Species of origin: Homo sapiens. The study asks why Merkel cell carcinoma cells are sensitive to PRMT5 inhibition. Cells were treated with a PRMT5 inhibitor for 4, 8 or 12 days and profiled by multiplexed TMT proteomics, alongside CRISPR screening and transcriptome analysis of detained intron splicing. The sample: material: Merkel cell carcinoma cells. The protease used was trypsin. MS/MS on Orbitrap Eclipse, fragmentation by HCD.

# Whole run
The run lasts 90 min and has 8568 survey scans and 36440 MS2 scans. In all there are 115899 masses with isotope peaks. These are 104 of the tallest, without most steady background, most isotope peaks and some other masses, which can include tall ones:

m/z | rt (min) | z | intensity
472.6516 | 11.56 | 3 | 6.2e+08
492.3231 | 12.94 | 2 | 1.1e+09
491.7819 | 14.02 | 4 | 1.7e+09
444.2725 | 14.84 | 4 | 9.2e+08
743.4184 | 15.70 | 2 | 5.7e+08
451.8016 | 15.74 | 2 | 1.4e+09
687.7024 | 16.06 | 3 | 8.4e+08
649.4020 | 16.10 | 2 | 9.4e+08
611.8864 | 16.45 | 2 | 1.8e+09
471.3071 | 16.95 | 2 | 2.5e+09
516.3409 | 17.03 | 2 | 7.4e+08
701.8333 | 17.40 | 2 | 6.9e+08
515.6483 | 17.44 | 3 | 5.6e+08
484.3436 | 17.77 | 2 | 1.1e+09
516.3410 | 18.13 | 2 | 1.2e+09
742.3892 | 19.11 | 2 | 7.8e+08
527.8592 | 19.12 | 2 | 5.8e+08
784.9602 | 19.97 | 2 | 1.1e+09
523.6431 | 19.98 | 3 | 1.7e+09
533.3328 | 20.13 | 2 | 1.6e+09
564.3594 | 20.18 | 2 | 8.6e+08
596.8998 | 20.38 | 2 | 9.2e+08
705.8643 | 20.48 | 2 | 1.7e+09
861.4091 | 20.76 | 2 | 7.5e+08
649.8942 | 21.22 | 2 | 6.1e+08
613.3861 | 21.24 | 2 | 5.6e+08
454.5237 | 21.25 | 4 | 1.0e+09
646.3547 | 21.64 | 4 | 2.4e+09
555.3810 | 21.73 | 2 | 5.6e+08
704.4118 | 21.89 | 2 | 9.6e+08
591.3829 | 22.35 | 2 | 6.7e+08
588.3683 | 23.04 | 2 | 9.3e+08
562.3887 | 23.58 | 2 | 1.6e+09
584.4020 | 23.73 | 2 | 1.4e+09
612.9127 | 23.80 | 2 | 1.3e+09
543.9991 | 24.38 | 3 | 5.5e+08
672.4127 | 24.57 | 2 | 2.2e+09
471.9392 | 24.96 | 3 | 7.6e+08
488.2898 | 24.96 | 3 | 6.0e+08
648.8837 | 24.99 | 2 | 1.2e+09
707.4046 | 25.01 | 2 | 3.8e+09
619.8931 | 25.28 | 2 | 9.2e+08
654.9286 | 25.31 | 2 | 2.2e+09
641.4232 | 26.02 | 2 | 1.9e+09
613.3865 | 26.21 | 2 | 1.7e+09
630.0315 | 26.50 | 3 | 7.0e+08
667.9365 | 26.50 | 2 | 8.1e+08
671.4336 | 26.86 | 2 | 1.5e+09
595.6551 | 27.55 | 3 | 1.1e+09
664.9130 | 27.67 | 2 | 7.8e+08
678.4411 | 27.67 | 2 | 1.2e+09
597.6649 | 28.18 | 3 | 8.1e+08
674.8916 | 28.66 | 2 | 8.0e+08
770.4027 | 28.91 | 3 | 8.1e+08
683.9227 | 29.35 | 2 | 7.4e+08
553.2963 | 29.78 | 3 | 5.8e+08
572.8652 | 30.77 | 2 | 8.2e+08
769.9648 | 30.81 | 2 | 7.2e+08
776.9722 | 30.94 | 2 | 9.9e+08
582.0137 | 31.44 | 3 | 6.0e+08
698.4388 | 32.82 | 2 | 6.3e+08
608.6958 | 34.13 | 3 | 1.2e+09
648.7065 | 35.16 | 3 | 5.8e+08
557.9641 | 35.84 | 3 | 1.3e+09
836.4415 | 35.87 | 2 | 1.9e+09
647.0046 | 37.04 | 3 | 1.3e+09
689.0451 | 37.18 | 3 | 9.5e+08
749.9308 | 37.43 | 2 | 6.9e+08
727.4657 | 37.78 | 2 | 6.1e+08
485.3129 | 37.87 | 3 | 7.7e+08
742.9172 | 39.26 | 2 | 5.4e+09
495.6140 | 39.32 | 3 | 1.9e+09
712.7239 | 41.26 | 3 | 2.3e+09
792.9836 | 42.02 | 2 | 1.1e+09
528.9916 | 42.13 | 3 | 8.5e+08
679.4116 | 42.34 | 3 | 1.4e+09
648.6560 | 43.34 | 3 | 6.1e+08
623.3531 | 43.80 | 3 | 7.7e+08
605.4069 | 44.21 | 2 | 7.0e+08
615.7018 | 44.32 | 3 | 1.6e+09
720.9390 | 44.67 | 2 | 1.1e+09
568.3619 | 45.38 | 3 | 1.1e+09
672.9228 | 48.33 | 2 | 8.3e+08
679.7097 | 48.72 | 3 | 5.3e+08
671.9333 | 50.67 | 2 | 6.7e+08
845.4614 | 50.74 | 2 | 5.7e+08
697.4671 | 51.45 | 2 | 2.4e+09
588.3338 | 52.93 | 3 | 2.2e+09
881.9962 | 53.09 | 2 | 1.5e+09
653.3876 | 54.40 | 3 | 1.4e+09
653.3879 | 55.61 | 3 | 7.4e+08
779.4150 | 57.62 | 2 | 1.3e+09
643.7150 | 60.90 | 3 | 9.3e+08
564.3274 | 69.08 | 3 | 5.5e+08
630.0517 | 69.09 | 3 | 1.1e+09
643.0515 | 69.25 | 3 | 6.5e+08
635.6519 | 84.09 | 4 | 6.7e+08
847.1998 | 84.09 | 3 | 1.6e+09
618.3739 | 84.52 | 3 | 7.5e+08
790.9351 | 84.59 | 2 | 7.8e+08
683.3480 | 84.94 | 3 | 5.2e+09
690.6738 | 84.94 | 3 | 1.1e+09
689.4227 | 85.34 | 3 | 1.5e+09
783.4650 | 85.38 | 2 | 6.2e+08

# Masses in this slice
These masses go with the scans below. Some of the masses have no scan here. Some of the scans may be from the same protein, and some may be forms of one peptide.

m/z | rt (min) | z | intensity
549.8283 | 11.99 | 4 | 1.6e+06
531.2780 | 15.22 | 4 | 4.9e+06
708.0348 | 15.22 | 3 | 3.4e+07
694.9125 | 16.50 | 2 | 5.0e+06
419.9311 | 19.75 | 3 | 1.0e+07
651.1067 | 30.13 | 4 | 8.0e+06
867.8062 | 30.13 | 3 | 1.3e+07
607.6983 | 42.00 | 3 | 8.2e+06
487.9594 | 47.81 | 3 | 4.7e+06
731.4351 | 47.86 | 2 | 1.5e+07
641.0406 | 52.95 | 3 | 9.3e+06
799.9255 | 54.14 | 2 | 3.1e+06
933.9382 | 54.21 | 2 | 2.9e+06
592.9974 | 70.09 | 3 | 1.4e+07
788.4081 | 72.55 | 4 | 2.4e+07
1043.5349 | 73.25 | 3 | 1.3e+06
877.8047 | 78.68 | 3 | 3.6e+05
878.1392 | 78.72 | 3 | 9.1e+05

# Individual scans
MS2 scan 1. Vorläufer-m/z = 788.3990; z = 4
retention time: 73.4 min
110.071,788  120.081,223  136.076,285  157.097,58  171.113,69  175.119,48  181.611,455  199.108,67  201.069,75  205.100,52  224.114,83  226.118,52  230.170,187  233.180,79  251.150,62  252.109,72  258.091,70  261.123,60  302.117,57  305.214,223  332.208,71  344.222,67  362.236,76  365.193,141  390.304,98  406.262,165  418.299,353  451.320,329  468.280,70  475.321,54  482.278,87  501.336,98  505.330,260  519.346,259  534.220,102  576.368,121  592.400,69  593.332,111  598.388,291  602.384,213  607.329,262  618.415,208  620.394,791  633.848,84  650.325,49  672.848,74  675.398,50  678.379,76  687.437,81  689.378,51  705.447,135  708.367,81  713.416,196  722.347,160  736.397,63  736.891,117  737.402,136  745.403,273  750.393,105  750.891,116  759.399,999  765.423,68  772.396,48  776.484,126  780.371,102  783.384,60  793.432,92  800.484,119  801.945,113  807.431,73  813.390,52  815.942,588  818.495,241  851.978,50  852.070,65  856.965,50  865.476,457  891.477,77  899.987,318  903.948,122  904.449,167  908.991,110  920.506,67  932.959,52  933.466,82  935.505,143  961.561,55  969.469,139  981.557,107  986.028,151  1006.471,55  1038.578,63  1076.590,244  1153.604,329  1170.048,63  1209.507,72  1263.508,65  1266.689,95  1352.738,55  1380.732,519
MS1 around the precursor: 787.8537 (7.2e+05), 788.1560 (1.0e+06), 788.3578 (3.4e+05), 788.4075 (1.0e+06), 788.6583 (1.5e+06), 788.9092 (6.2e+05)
First choice: [TMTpro]-TVLSANADHMAQIEGLMDDVDFK[TMTpro] plus a sodium ion in place of a proton (+21.982 Da), site not determined (confidence 90%)
Protein: Hypoxia up-regulated protein 1 (HYOU1, Q9Y4L1)
Peak identities:
ion	m/z
immonium H	110.071
immonium F	120.081
cleaved tag	305.214
b1+	406.262
y1+	451.320
b2+	505.330
y2+	598.388
b9++	607.329
b3+	618.415
b10++	672.848
b4-H2O+	687.437
b4+	705.447
b11++	708.367
y3+	713.416
b12++	772.396
b5+	776.484
y13++	903.948
b14++	904.449
b15++	932.959
b15++ iso1	933.466
b7+	961.561
y14++	969.469
b8+	1076.590
b19++	1170.048

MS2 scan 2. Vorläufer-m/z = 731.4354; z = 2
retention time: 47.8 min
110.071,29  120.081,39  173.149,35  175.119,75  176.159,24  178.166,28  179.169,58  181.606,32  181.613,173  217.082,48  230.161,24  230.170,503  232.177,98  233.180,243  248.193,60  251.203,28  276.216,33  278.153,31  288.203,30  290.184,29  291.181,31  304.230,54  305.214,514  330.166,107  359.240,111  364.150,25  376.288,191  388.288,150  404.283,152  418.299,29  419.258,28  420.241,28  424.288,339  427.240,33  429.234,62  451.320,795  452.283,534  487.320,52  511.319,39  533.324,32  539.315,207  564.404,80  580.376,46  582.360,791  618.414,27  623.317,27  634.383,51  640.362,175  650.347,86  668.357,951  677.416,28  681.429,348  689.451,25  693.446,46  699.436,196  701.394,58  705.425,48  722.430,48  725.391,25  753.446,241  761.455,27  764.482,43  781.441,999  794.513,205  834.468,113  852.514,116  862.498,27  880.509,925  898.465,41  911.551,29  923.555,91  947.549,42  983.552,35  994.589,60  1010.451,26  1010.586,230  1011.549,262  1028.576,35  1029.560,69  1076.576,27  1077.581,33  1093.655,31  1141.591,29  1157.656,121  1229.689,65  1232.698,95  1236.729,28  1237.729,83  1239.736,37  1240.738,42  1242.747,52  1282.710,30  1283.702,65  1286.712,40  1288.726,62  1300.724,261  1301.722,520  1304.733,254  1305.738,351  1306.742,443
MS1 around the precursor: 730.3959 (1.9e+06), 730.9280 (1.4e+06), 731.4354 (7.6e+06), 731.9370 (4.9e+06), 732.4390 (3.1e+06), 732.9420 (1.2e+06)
First choice: [TMTpro]-FSELVMK[TMTpro] (confidence 99%)
Protein: Cytoskeleton-associated protein 5 (CKAP5, Q14008)
Peak identities:
ion	m/z
immonium F	120.081
SE internal	217.082
cleaved tag	305.214
SEL internal	330.166
a1+	424.288
SELV internal	429.234
y1+	451.320
b1+	452.283
a2+	511.319
b2+	539.315
y2+	582.360
a3+	640.362
b3-H2O+	650.347
b3+	668.357
y3+	681.429
parent-H2O++	722.430
a4+	753.446
b4+	781.441
y4+	794.513
a5+	852.514
b5-H2O+	862.498
b5+	880.509
y5+	923.555
a6+	983.552
y6+	1010.586
b6+	1011.549

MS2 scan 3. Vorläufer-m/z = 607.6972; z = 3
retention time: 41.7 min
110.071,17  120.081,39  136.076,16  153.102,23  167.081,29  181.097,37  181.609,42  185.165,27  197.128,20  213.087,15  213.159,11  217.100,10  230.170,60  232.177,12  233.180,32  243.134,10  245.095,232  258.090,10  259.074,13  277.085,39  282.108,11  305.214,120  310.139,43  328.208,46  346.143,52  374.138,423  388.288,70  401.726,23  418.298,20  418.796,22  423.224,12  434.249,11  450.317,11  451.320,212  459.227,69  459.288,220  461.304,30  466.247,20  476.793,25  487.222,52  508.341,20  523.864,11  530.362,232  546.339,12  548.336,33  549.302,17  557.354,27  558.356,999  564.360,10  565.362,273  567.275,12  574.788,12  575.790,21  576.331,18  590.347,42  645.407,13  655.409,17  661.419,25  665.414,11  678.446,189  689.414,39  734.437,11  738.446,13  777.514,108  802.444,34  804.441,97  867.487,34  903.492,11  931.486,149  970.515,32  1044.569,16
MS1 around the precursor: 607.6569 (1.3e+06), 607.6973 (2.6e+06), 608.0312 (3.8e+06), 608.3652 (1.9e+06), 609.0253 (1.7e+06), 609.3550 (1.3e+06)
First choice: [TMTpro]-PGVPM[Oxidation]EIVLNK[TMTpro] (confidence 99%)
Protein: Hypoxia up-regulated protein 1 (HYOU1, Q9Y4L1)
Peak identities:
ion	m/z
IV-CO internal	185.165
VP internal	197.128
IV internal	213.159
PM[Oxidation]-CO internal	217.100
EI internal	243.134
PM[Oxidation] internal	245.095
M[Oxidation]E-H2O internal	259.074
M[Oxidation]E internal	277.085
cleaved tag	305.214
PM[Oxidation]E internal	374.138
y1+	451.320
b2+	459.288
PM[Oxidation]EI internal	487.222
a3+	530.362
y2-NH3+	548.336
b3+	558.356
y2+	565.362
b4+	655.409
y3-NH3+	661.419
y3+	678.446
b5-CH4SO+	738.446
y4+	777.514
b5+	802.444
b6-CH4SO+	867.487
a6+	903.492
b6+	931.486
b7+	1044.569

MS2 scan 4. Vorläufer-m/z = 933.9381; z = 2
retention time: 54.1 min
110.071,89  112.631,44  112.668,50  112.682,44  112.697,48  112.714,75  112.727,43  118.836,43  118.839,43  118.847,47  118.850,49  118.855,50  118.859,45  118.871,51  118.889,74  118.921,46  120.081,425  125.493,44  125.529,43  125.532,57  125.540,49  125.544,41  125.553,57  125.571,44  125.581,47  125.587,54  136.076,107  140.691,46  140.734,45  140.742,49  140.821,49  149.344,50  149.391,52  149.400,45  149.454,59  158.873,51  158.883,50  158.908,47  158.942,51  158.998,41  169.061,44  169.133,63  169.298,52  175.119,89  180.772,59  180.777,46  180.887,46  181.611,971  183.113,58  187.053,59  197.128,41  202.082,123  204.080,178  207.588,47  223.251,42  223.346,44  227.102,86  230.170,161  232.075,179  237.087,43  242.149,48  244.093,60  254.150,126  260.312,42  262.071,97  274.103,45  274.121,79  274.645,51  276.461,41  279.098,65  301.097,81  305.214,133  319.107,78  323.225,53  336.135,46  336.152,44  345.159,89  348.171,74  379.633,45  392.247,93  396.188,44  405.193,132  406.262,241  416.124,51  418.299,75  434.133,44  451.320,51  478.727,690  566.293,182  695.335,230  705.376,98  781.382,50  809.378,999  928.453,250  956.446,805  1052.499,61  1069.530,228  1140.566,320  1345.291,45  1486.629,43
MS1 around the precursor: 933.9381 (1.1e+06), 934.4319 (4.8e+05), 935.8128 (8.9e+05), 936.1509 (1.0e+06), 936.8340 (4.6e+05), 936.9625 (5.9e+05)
First choice: [TMTpro]-TC[Carbamidomethyl]ENFLALC[Carbamidomethyl]ASNY (confidence 99%)
Protein: Peptidyl-prolyl cis-trans isomerase-like 3 (PPIL3, Q9H2H8)
Peak identities:
ion	m/z
immonium F	120.081
immonium Y	136.076
y2-NH3+	279.098
C[Carbamidomethyl]AS-H2O internal	301.097
cleaved tag	305.214
C[Carbamidomethyl]AS internal	319.107
ALC[Carbamidomethyl] internal	345.159
b1+	406.262
b2+	566.293
b3+	695.335
a4+	781.382
b4+	809.378
a5+	928.453
b5+	956.446
b6-NH3+	1052.499
b6+	1069.530
b7+	1140.566

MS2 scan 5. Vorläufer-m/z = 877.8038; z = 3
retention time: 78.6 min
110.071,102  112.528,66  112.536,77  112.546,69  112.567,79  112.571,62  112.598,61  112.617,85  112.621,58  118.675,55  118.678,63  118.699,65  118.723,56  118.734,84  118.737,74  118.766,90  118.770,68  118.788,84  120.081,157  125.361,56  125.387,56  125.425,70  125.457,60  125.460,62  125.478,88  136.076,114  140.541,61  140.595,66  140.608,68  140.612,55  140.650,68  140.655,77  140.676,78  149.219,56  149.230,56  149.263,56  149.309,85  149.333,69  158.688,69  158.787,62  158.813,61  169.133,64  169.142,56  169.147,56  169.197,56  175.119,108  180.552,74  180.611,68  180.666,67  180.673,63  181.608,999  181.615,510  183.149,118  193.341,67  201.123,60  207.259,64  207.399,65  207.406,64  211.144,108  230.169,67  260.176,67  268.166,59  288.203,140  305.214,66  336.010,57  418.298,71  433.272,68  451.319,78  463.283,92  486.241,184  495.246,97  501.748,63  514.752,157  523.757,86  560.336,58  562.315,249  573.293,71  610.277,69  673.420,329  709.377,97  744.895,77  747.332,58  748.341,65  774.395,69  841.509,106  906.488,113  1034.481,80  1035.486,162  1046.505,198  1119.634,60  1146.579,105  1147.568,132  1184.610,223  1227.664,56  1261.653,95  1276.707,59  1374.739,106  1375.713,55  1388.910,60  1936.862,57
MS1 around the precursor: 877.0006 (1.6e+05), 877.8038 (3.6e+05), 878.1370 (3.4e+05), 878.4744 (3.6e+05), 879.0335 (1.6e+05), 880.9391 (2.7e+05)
First choice: [TMTpro]-QEPDNTGVLLLLSSIHFQC[Carbamidomethyl]R (confidence 90%)
Protein: UDP-N-acetylglucosamine--peptide N-acetylglucosaminyltransferase 110 kDa subunit (OGT, O15294)
Peak identities:
ion	m/z
immonium H	110.071
immonium F	120.081
y1+	175.119
cleaved tag	305.214
b1+	433.272
b2+	562.315
y4+	610.277
y5+	747.332
b4+	774.395
y8+	1034.481
b7+	1046.505
y9+	1147.568

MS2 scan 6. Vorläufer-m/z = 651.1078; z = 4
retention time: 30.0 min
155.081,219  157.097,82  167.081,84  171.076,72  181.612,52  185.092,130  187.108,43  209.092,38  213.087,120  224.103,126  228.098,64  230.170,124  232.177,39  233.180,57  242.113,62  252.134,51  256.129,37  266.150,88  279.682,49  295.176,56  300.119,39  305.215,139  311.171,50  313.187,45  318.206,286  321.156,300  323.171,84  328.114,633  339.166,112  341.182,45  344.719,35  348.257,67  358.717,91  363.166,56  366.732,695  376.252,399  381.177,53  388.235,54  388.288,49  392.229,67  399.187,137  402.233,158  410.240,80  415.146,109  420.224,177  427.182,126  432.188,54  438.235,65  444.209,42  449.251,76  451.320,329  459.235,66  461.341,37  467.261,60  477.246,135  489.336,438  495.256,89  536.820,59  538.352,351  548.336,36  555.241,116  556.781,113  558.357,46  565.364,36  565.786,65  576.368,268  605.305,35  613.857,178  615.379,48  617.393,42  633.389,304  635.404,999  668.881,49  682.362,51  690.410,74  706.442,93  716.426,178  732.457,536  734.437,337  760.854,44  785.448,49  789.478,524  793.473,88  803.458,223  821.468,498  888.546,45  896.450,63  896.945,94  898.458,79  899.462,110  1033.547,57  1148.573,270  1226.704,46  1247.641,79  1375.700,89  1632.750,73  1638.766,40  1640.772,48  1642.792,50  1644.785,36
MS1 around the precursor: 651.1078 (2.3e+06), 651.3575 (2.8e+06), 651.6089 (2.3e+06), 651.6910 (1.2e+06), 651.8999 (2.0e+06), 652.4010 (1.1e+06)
First choice: [TMTpro]-ALSGTSPDDVQPGPSVGPPSK[TMTpro] (confidence 99%)
Protein: Nitric oxide synthase-interacting protein (NOSIP, Q9Y314)
Peak identities:
ion	m/z
PG internal	155.081
VG internal	157.097
SP-H2O internal	167.081
SP internal	185.092
SV internal	187.108
PD internal	213.087
GPS-H2O internal	224.103
GPS internal	242.113
PGP internal	252.134
SPD internal	300.119
cleaved tag	305.215
y3++	318.206
PDD internal	328.114
PGPS internal	339.166
GPSV internal	341.182
a1+	348.257
y4++	366.732
b1+	376.252
SPDD internal	415.146
PDDV internal	427.182
PGPSV internal	438.235
y1+	451.320
a2+	461.341
b2+	489.336
PGPSVG internal	495.256
y8++	536.820
y2+	538.352
PDDVQ internal	555.241
b3-H2O+	558.357
b3+	576.368
y10++	613.857
b4-H2O+	615.379
y3-H2O+	617.393
b4+	633.389
y3+	635.404
y11-H2O++	668.881
a5+	706.442
b5-H2O+	716.426
y4+	732.457
b5+	734.437
y5+	789.478
a6+	793.473
b6-H2O+	803.458
b6+	821.468
y6+	888.546
b8+	1033.547
b9+	1148.573
y10+	1226.704
b10+	1247.641
b11+	1375.700

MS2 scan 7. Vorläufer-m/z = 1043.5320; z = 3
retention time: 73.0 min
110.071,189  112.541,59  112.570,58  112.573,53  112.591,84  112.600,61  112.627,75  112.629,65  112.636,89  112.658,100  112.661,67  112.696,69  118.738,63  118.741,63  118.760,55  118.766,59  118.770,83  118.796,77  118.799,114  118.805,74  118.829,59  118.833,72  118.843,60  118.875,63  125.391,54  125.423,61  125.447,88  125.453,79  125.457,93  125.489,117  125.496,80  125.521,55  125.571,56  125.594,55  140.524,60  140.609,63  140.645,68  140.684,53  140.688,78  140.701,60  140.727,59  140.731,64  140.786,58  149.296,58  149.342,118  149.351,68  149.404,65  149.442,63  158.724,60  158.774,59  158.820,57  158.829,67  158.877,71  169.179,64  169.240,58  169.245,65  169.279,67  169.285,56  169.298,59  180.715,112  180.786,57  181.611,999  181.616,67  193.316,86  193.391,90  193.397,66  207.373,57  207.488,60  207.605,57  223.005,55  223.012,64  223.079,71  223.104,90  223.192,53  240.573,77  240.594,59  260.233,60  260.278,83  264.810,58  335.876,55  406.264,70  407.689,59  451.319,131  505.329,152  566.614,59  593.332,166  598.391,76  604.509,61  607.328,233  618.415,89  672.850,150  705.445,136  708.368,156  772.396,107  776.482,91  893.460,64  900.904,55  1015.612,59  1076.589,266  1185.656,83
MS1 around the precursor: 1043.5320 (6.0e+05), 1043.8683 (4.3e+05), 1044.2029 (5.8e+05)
Relative to scan 1, the neutral mass is about 21.99 Da lighter. Recurring here: scan 1's b5+, b8+, b9++, b10++, b11++, b12++, y1+ and y2+. Shifted by that mass, divided by the ion's charge: scan 1's b14++ to 893.460.
First choice: [TMTpro]-TVLSANADHMAQIEGLMDDVDFK[TMTpro] (confidence 99%)
Protein: Hypoxia up-regulated protein 1 (HYOU1, Q9Y4L1)
Peak identities:
ion	m/z
immonium H	110.071
b1+	406.264
y1+	451.319
b2+	505.329
y2+	598.391
b9++	607.328
b3+	618.415
b10++	672.850
b4+	705.445
b11++	708.368
b12++	772.396
b5+	776.482
b14++	893.460
b8+	1076.589

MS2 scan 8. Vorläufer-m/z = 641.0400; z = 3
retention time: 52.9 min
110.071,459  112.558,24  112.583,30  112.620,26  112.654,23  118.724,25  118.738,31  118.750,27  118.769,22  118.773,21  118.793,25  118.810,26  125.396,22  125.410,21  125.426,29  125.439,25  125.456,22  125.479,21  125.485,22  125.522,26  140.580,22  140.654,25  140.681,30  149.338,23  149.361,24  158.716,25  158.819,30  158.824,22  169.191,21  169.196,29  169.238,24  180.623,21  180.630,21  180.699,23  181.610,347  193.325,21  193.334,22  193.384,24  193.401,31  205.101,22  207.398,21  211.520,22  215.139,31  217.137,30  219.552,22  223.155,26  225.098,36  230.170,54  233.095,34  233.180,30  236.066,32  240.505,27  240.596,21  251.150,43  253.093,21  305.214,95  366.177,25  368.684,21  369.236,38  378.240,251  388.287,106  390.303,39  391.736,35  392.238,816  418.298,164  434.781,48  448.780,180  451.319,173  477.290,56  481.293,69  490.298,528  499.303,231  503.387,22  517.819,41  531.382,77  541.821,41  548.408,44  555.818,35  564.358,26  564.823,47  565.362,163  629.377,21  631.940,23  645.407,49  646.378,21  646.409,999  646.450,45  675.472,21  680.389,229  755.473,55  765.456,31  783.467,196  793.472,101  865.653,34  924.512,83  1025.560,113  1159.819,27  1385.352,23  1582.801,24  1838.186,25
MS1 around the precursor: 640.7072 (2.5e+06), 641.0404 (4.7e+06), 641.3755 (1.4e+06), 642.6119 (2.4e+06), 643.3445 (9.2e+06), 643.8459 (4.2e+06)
First choice: [TMTpro]-ILDHLTMIDNK[TMTpro] (confidence 99%)
Protein: Cytoskeleton-associated protein 5 (CKAP5, Q14008)
Peak identities:
ion	m/z
immonium H	110.071
TM-CO internal	205.101
LT internal	215.139
HL-CO internal	223.155
DH-CO internal	225.098
TM internal	233.095
HL internal	251.150
DH internal	253.093
cleaved tag	305.214
LDH internal	366.177
a1+	390.303
b4++	392.238
b1+	418.298
b5++	448.780
y1+	451.319
b6-H2O++	490.298
b6++	499.303
a2+	503.387
b2+	531.382
b7-H2O++	555.818
b7++	564.823
y2+	565.362
b3+	646.409
y3+	680.389
a4+	755.473
b4-H2O+	765.456
b4+	783.467
y4+	793.472
y5+	924.512
y6+	1025.560

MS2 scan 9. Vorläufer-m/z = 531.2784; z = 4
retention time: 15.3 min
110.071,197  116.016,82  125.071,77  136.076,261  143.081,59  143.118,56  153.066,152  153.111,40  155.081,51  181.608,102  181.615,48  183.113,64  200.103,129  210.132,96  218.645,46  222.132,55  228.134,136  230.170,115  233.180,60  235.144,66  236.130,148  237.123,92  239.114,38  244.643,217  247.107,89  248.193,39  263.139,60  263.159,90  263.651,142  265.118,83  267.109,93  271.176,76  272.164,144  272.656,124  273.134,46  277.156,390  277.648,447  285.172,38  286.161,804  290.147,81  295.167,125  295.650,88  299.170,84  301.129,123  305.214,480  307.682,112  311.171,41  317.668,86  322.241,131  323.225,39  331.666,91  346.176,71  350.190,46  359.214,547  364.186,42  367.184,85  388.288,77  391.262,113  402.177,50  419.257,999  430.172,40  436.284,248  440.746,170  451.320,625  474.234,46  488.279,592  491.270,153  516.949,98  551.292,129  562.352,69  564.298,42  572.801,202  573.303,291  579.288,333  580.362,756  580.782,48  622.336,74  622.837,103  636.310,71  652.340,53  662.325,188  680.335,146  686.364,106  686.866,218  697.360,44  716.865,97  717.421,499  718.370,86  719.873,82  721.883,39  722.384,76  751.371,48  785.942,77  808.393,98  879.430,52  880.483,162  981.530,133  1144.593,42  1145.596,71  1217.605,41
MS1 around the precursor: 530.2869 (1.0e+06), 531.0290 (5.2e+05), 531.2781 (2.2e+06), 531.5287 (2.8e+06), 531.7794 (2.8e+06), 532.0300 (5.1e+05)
First choice: [TMTpro]-NC[Carbamidomethyl]TAGAVYTYHEK[TMTpro] (confidence 99%)
Protein: Nitric oxide synthase-interacting protein (NOSIP, Q9Y314)
Peak identities:
ion	m/z
immonium H	110.071
immonium Y	136.076
AGA internal	200.103
GAV internal	228.134
VY-CO internal	235.144
YT-CO internal	237.123
HE-CO internal	239.114
YT-H2O internal	247.107
VY internal	263.139
YT internal	265.118
HE internal	267.109
YH-CO internal	273.134
AGAV internal	299.170
YH internal	301.129
cleaved tag	305.214
VYT-H2O internal	346.176
y3++	359.214
VYT internal	364.186
a1+	391.262
TYH internal	402.177
b1+	419.257
YHE internal	430.172
y4++	440.746
y1+	451.320
y5++	491.270
a2+	551.292
y2-H2O+	562.352
y6++	572.801
b2+	579.288
y2+	580.362
y7++	622.336
y7++ iso1	622.837
a3+	652.340
b3-H2O+	662.325
b3+	680.335
y9++	686.364
y3+	717.421
y10++	721.883
b4+	751.371
b5+	808.393
b6+	879.430
y4+	880.483
y5+	981.530
y6+	1144.593

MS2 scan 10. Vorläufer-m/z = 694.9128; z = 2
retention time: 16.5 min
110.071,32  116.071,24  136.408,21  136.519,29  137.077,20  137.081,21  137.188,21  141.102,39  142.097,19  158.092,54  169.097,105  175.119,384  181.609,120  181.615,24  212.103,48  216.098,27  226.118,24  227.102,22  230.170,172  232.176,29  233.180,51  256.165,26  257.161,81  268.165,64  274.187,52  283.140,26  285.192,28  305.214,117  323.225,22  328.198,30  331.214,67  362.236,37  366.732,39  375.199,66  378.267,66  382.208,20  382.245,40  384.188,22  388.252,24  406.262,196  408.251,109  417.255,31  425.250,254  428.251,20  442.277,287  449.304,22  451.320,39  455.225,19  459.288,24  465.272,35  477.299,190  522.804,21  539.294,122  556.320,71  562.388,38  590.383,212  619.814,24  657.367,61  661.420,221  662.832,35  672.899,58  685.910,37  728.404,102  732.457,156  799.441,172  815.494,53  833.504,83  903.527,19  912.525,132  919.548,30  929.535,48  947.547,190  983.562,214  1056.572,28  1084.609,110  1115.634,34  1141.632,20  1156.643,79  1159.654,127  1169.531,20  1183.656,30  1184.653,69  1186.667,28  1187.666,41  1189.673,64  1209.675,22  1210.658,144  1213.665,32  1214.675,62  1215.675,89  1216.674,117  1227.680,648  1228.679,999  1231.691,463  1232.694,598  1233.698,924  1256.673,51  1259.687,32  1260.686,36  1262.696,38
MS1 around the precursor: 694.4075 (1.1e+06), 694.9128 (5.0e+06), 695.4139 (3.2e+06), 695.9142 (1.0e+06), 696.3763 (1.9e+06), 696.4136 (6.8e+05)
First choice: [TMTpro]-TALAATNPAVR (confidence 99%)
Protein: Cytoskeleton-associated protein 5 (CKAP5, Q14008)
Peak identities:
ion	m/z
y1-NH3+	158.092
y1+	175.119
ALA internal	256.165
y2-NH3+	257.161
PAV internal	268.165
y2+	274.187
NPA internal	283.140
cleaved tag	305.214
y3-NH3+	328.198
a1+	378.267
NPAV internal	382.208
ATNP internal	384.188
b1+	406.262
y4-NH3+	425.250
y4+	442.277
a2+	449.304
b2-H2O+	459.288
b2+	477.299
y5-NH3+	539.294
y5+	556.320
a3+	562.388
b3+	590.383
y6+	657.367
b4+	661.420
parent-H2O++	685.910
y7+	728.404
b5+	732.457
y8+	799.441
b6-H2O+	815.494
b6+	833.504
y9+	912.525
a7+	919.548
b7-H2O+	929.535
b7+	947.547
y10+	983.562
b9+	1115.634

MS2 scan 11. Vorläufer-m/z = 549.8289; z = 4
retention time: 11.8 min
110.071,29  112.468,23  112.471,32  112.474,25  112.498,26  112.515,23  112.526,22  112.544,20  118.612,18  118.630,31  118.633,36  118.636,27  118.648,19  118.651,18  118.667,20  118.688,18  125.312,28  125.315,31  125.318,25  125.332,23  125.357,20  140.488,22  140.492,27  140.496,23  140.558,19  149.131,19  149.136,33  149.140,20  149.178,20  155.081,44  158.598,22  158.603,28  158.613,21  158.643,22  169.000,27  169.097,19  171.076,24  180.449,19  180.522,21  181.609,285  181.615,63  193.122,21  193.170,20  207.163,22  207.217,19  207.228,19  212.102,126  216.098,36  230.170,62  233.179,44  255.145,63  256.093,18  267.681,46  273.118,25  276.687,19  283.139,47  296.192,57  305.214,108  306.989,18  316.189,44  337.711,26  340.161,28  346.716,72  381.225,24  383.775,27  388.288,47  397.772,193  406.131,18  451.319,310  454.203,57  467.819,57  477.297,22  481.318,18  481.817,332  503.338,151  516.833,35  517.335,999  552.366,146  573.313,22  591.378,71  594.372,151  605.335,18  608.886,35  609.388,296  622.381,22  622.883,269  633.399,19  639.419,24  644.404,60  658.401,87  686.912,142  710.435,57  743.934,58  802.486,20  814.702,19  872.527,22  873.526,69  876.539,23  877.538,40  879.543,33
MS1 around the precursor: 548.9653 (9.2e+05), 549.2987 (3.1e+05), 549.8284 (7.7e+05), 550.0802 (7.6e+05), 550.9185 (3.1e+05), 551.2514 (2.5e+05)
First choice: [TMTpro]-GK[TMTpro]PAAPGGAGNTGTK[TMTpro] (confidence 99%)
Protein: Cytoskeleton-associated protein 5 (CKAP5, Q14008)
Peak identities:
ion	m/z
PG internal	155.081
PA internal	169.097
PGG internal	212.102
NT internal	216.098
y2-H2O++	267.681
GNT internal	273.118
y2++	276.687
APGG internal	283.139
y3-H2O++	296.192
cleaved tag	305.214
PGGAG internal	340.161
y4-H2O++	346.716
b2++	397.772
y1+	451.319
PGGAGN internal	454.203
b4++	481.817
b5++	517.335
y2+	552.366
y10-H2O++	573.313
y3-H2O+	591.378
b7++	594.372
y3+	609.388
b8++	622.883
b9++	658.401
b10++	686.912
y4+	710.435
b11++	743.934

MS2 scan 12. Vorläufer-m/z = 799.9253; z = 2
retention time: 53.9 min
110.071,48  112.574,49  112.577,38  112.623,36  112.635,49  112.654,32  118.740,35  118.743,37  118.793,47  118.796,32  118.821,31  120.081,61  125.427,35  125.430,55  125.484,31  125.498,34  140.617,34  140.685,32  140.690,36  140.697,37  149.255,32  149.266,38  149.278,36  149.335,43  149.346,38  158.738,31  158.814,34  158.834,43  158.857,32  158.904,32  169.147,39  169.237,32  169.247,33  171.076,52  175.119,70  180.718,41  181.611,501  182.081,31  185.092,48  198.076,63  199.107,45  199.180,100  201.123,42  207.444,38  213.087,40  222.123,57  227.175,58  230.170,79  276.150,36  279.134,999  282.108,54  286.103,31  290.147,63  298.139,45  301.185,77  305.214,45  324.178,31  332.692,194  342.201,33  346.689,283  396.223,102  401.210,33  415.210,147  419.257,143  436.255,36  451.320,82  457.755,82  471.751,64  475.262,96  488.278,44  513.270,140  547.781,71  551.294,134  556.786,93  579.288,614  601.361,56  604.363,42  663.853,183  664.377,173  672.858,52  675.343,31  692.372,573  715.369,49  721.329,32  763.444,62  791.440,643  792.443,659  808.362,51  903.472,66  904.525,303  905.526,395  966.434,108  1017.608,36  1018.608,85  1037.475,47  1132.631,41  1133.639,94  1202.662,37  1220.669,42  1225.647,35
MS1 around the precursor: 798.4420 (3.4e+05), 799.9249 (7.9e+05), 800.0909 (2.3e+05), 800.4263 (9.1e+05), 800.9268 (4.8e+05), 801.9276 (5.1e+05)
First choice: no reliable match

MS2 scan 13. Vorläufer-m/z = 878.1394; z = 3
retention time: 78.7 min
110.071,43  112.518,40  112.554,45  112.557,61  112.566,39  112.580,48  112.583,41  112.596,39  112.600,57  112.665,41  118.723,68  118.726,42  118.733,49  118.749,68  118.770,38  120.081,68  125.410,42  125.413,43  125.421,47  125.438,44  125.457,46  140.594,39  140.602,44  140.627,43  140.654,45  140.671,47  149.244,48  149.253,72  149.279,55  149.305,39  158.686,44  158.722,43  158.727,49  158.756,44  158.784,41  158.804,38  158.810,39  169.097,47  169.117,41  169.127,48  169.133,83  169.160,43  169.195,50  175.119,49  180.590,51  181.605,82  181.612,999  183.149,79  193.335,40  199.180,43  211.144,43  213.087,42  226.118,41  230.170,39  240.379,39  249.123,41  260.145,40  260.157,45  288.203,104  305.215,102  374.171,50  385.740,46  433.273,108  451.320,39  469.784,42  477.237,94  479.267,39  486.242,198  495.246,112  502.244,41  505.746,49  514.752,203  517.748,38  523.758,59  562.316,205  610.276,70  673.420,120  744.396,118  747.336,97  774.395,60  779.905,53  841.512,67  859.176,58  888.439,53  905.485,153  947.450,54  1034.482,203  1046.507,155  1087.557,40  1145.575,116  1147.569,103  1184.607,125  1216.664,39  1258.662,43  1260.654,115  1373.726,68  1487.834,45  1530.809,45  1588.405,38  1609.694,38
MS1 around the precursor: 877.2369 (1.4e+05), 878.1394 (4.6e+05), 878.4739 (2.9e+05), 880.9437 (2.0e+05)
First choice: [TMTpro]-QEPDNTGVLLLLSSIHFQC[Carbamidomethyl]R with an M+1 precursor (confidence 99%)
Protein: UDP-N-acetylglucosamine--peptide N-acetylglucosaminyltransferase 110 kDa subunit (OGT, O15294)
Peak identities:
ion	m/z
immonium H	110.071
immonium F	120.081
y1+	175.119
cleaved tag	305.215
y5++	374.171
b1+	433.273
y8++	517.748
b2+	562.316
y4+	610.276
y5+	747.336
b4+	774.395
b5+	888.439
y7+	947.450
y8+	1034.482
b7+	1046.507
b8+	1145.575
y9+	1147.569
b9+	1258.662
y10+	1260.654
y11+	1373.726

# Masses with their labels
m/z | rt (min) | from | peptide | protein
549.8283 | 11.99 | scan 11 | [TMTpro]-GK[TMTpro]PAAPGGAGNTGTK[TMTpro] | CKAP5
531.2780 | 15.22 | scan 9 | [TMTpro]-NC[Carbamidomethyl]TAGAVYTYHEK[TMTpro] | NOSIP
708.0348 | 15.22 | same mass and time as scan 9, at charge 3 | [TMTpro]-NC[Carbamidomethyl]TAGAVYTYHEK[TMTpro] | NOSIP
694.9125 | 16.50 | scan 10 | [TMTpro]-TALAATNPAVR | CKAP5
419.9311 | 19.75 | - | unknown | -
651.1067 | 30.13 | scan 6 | [TMTpro]-ALSGTSPDDVQPGPSVGPPSK[TMTpro] | NOSIP
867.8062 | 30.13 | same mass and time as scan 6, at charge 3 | [TMTpro]-ALSGTSPDDVQPGPSVGPPSK[TMTpro] | NOSIP
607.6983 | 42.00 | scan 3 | [TMTpro]-PGVPM[Oxidation]EIVLNK[TMTpro] | HYOU1
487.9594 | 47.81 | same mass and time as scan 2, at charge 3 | [TMTpro]-FSELVMK[TMTpro] | CKAP5
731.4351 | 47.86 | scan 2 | [TMTpro]-FSELVMK[TMTpro] | CKAP5
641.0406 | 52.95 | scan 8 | [TMTpro]-ILDHLTMIDNK[TMTpro] | CKAP5
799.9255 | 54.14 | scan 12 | unknown | -
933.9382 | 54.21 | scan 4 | [TMTpro]-TC[Carbamidomethyl]ENFLALC[Carbamidomethyl]ASNY | PPIL3
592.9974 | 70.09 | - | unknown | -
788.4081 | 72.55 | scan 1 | [TMTpro]-TVLSANADHMAQIEGLMDDVDFK[TMTpro] and a sodium ion in place of a proton (+21.982 Da), position not fixed by the fragments | HYOU1
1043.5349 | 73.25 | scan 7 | [TMTpro]-TVLSANADHMAQIEGLMDDVDFK[TMTpro] | HYOU1
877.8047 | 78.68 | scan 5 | [TMTpro]-QEPDNTGVLLLLSSIHFQC[Carbamidomethyl]R | OGT
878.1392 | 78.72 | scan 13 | [TMTpro]-QEPDNTGVLLLLSSIHFQC[Carbamidomethyl]R with an M+1 precursor | OGT

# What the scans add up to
- Scans 1, 3 and 7: 2 peptides of Hypoxia up-regulated protein 1 (HYOU1, Q9Y4L1). These scans cover residues 52-62 and 318-340 of its 999 residues.
- Scans 2, 8, 10 and 11: 4 peptides of Cytoskeleton-associated protein 5 (CKAP5, Q14008). These scans cover residues 558-572, 762-772, 1705-1711 and 1775-1785 of its 2032 residues.
- Scans 6 and 9: 2 peptides of Nitric oxide synthase-interacting protein (NOSIP, Q9Y314). These scans cover residues 7-19 and 133-153 of its 301 residues.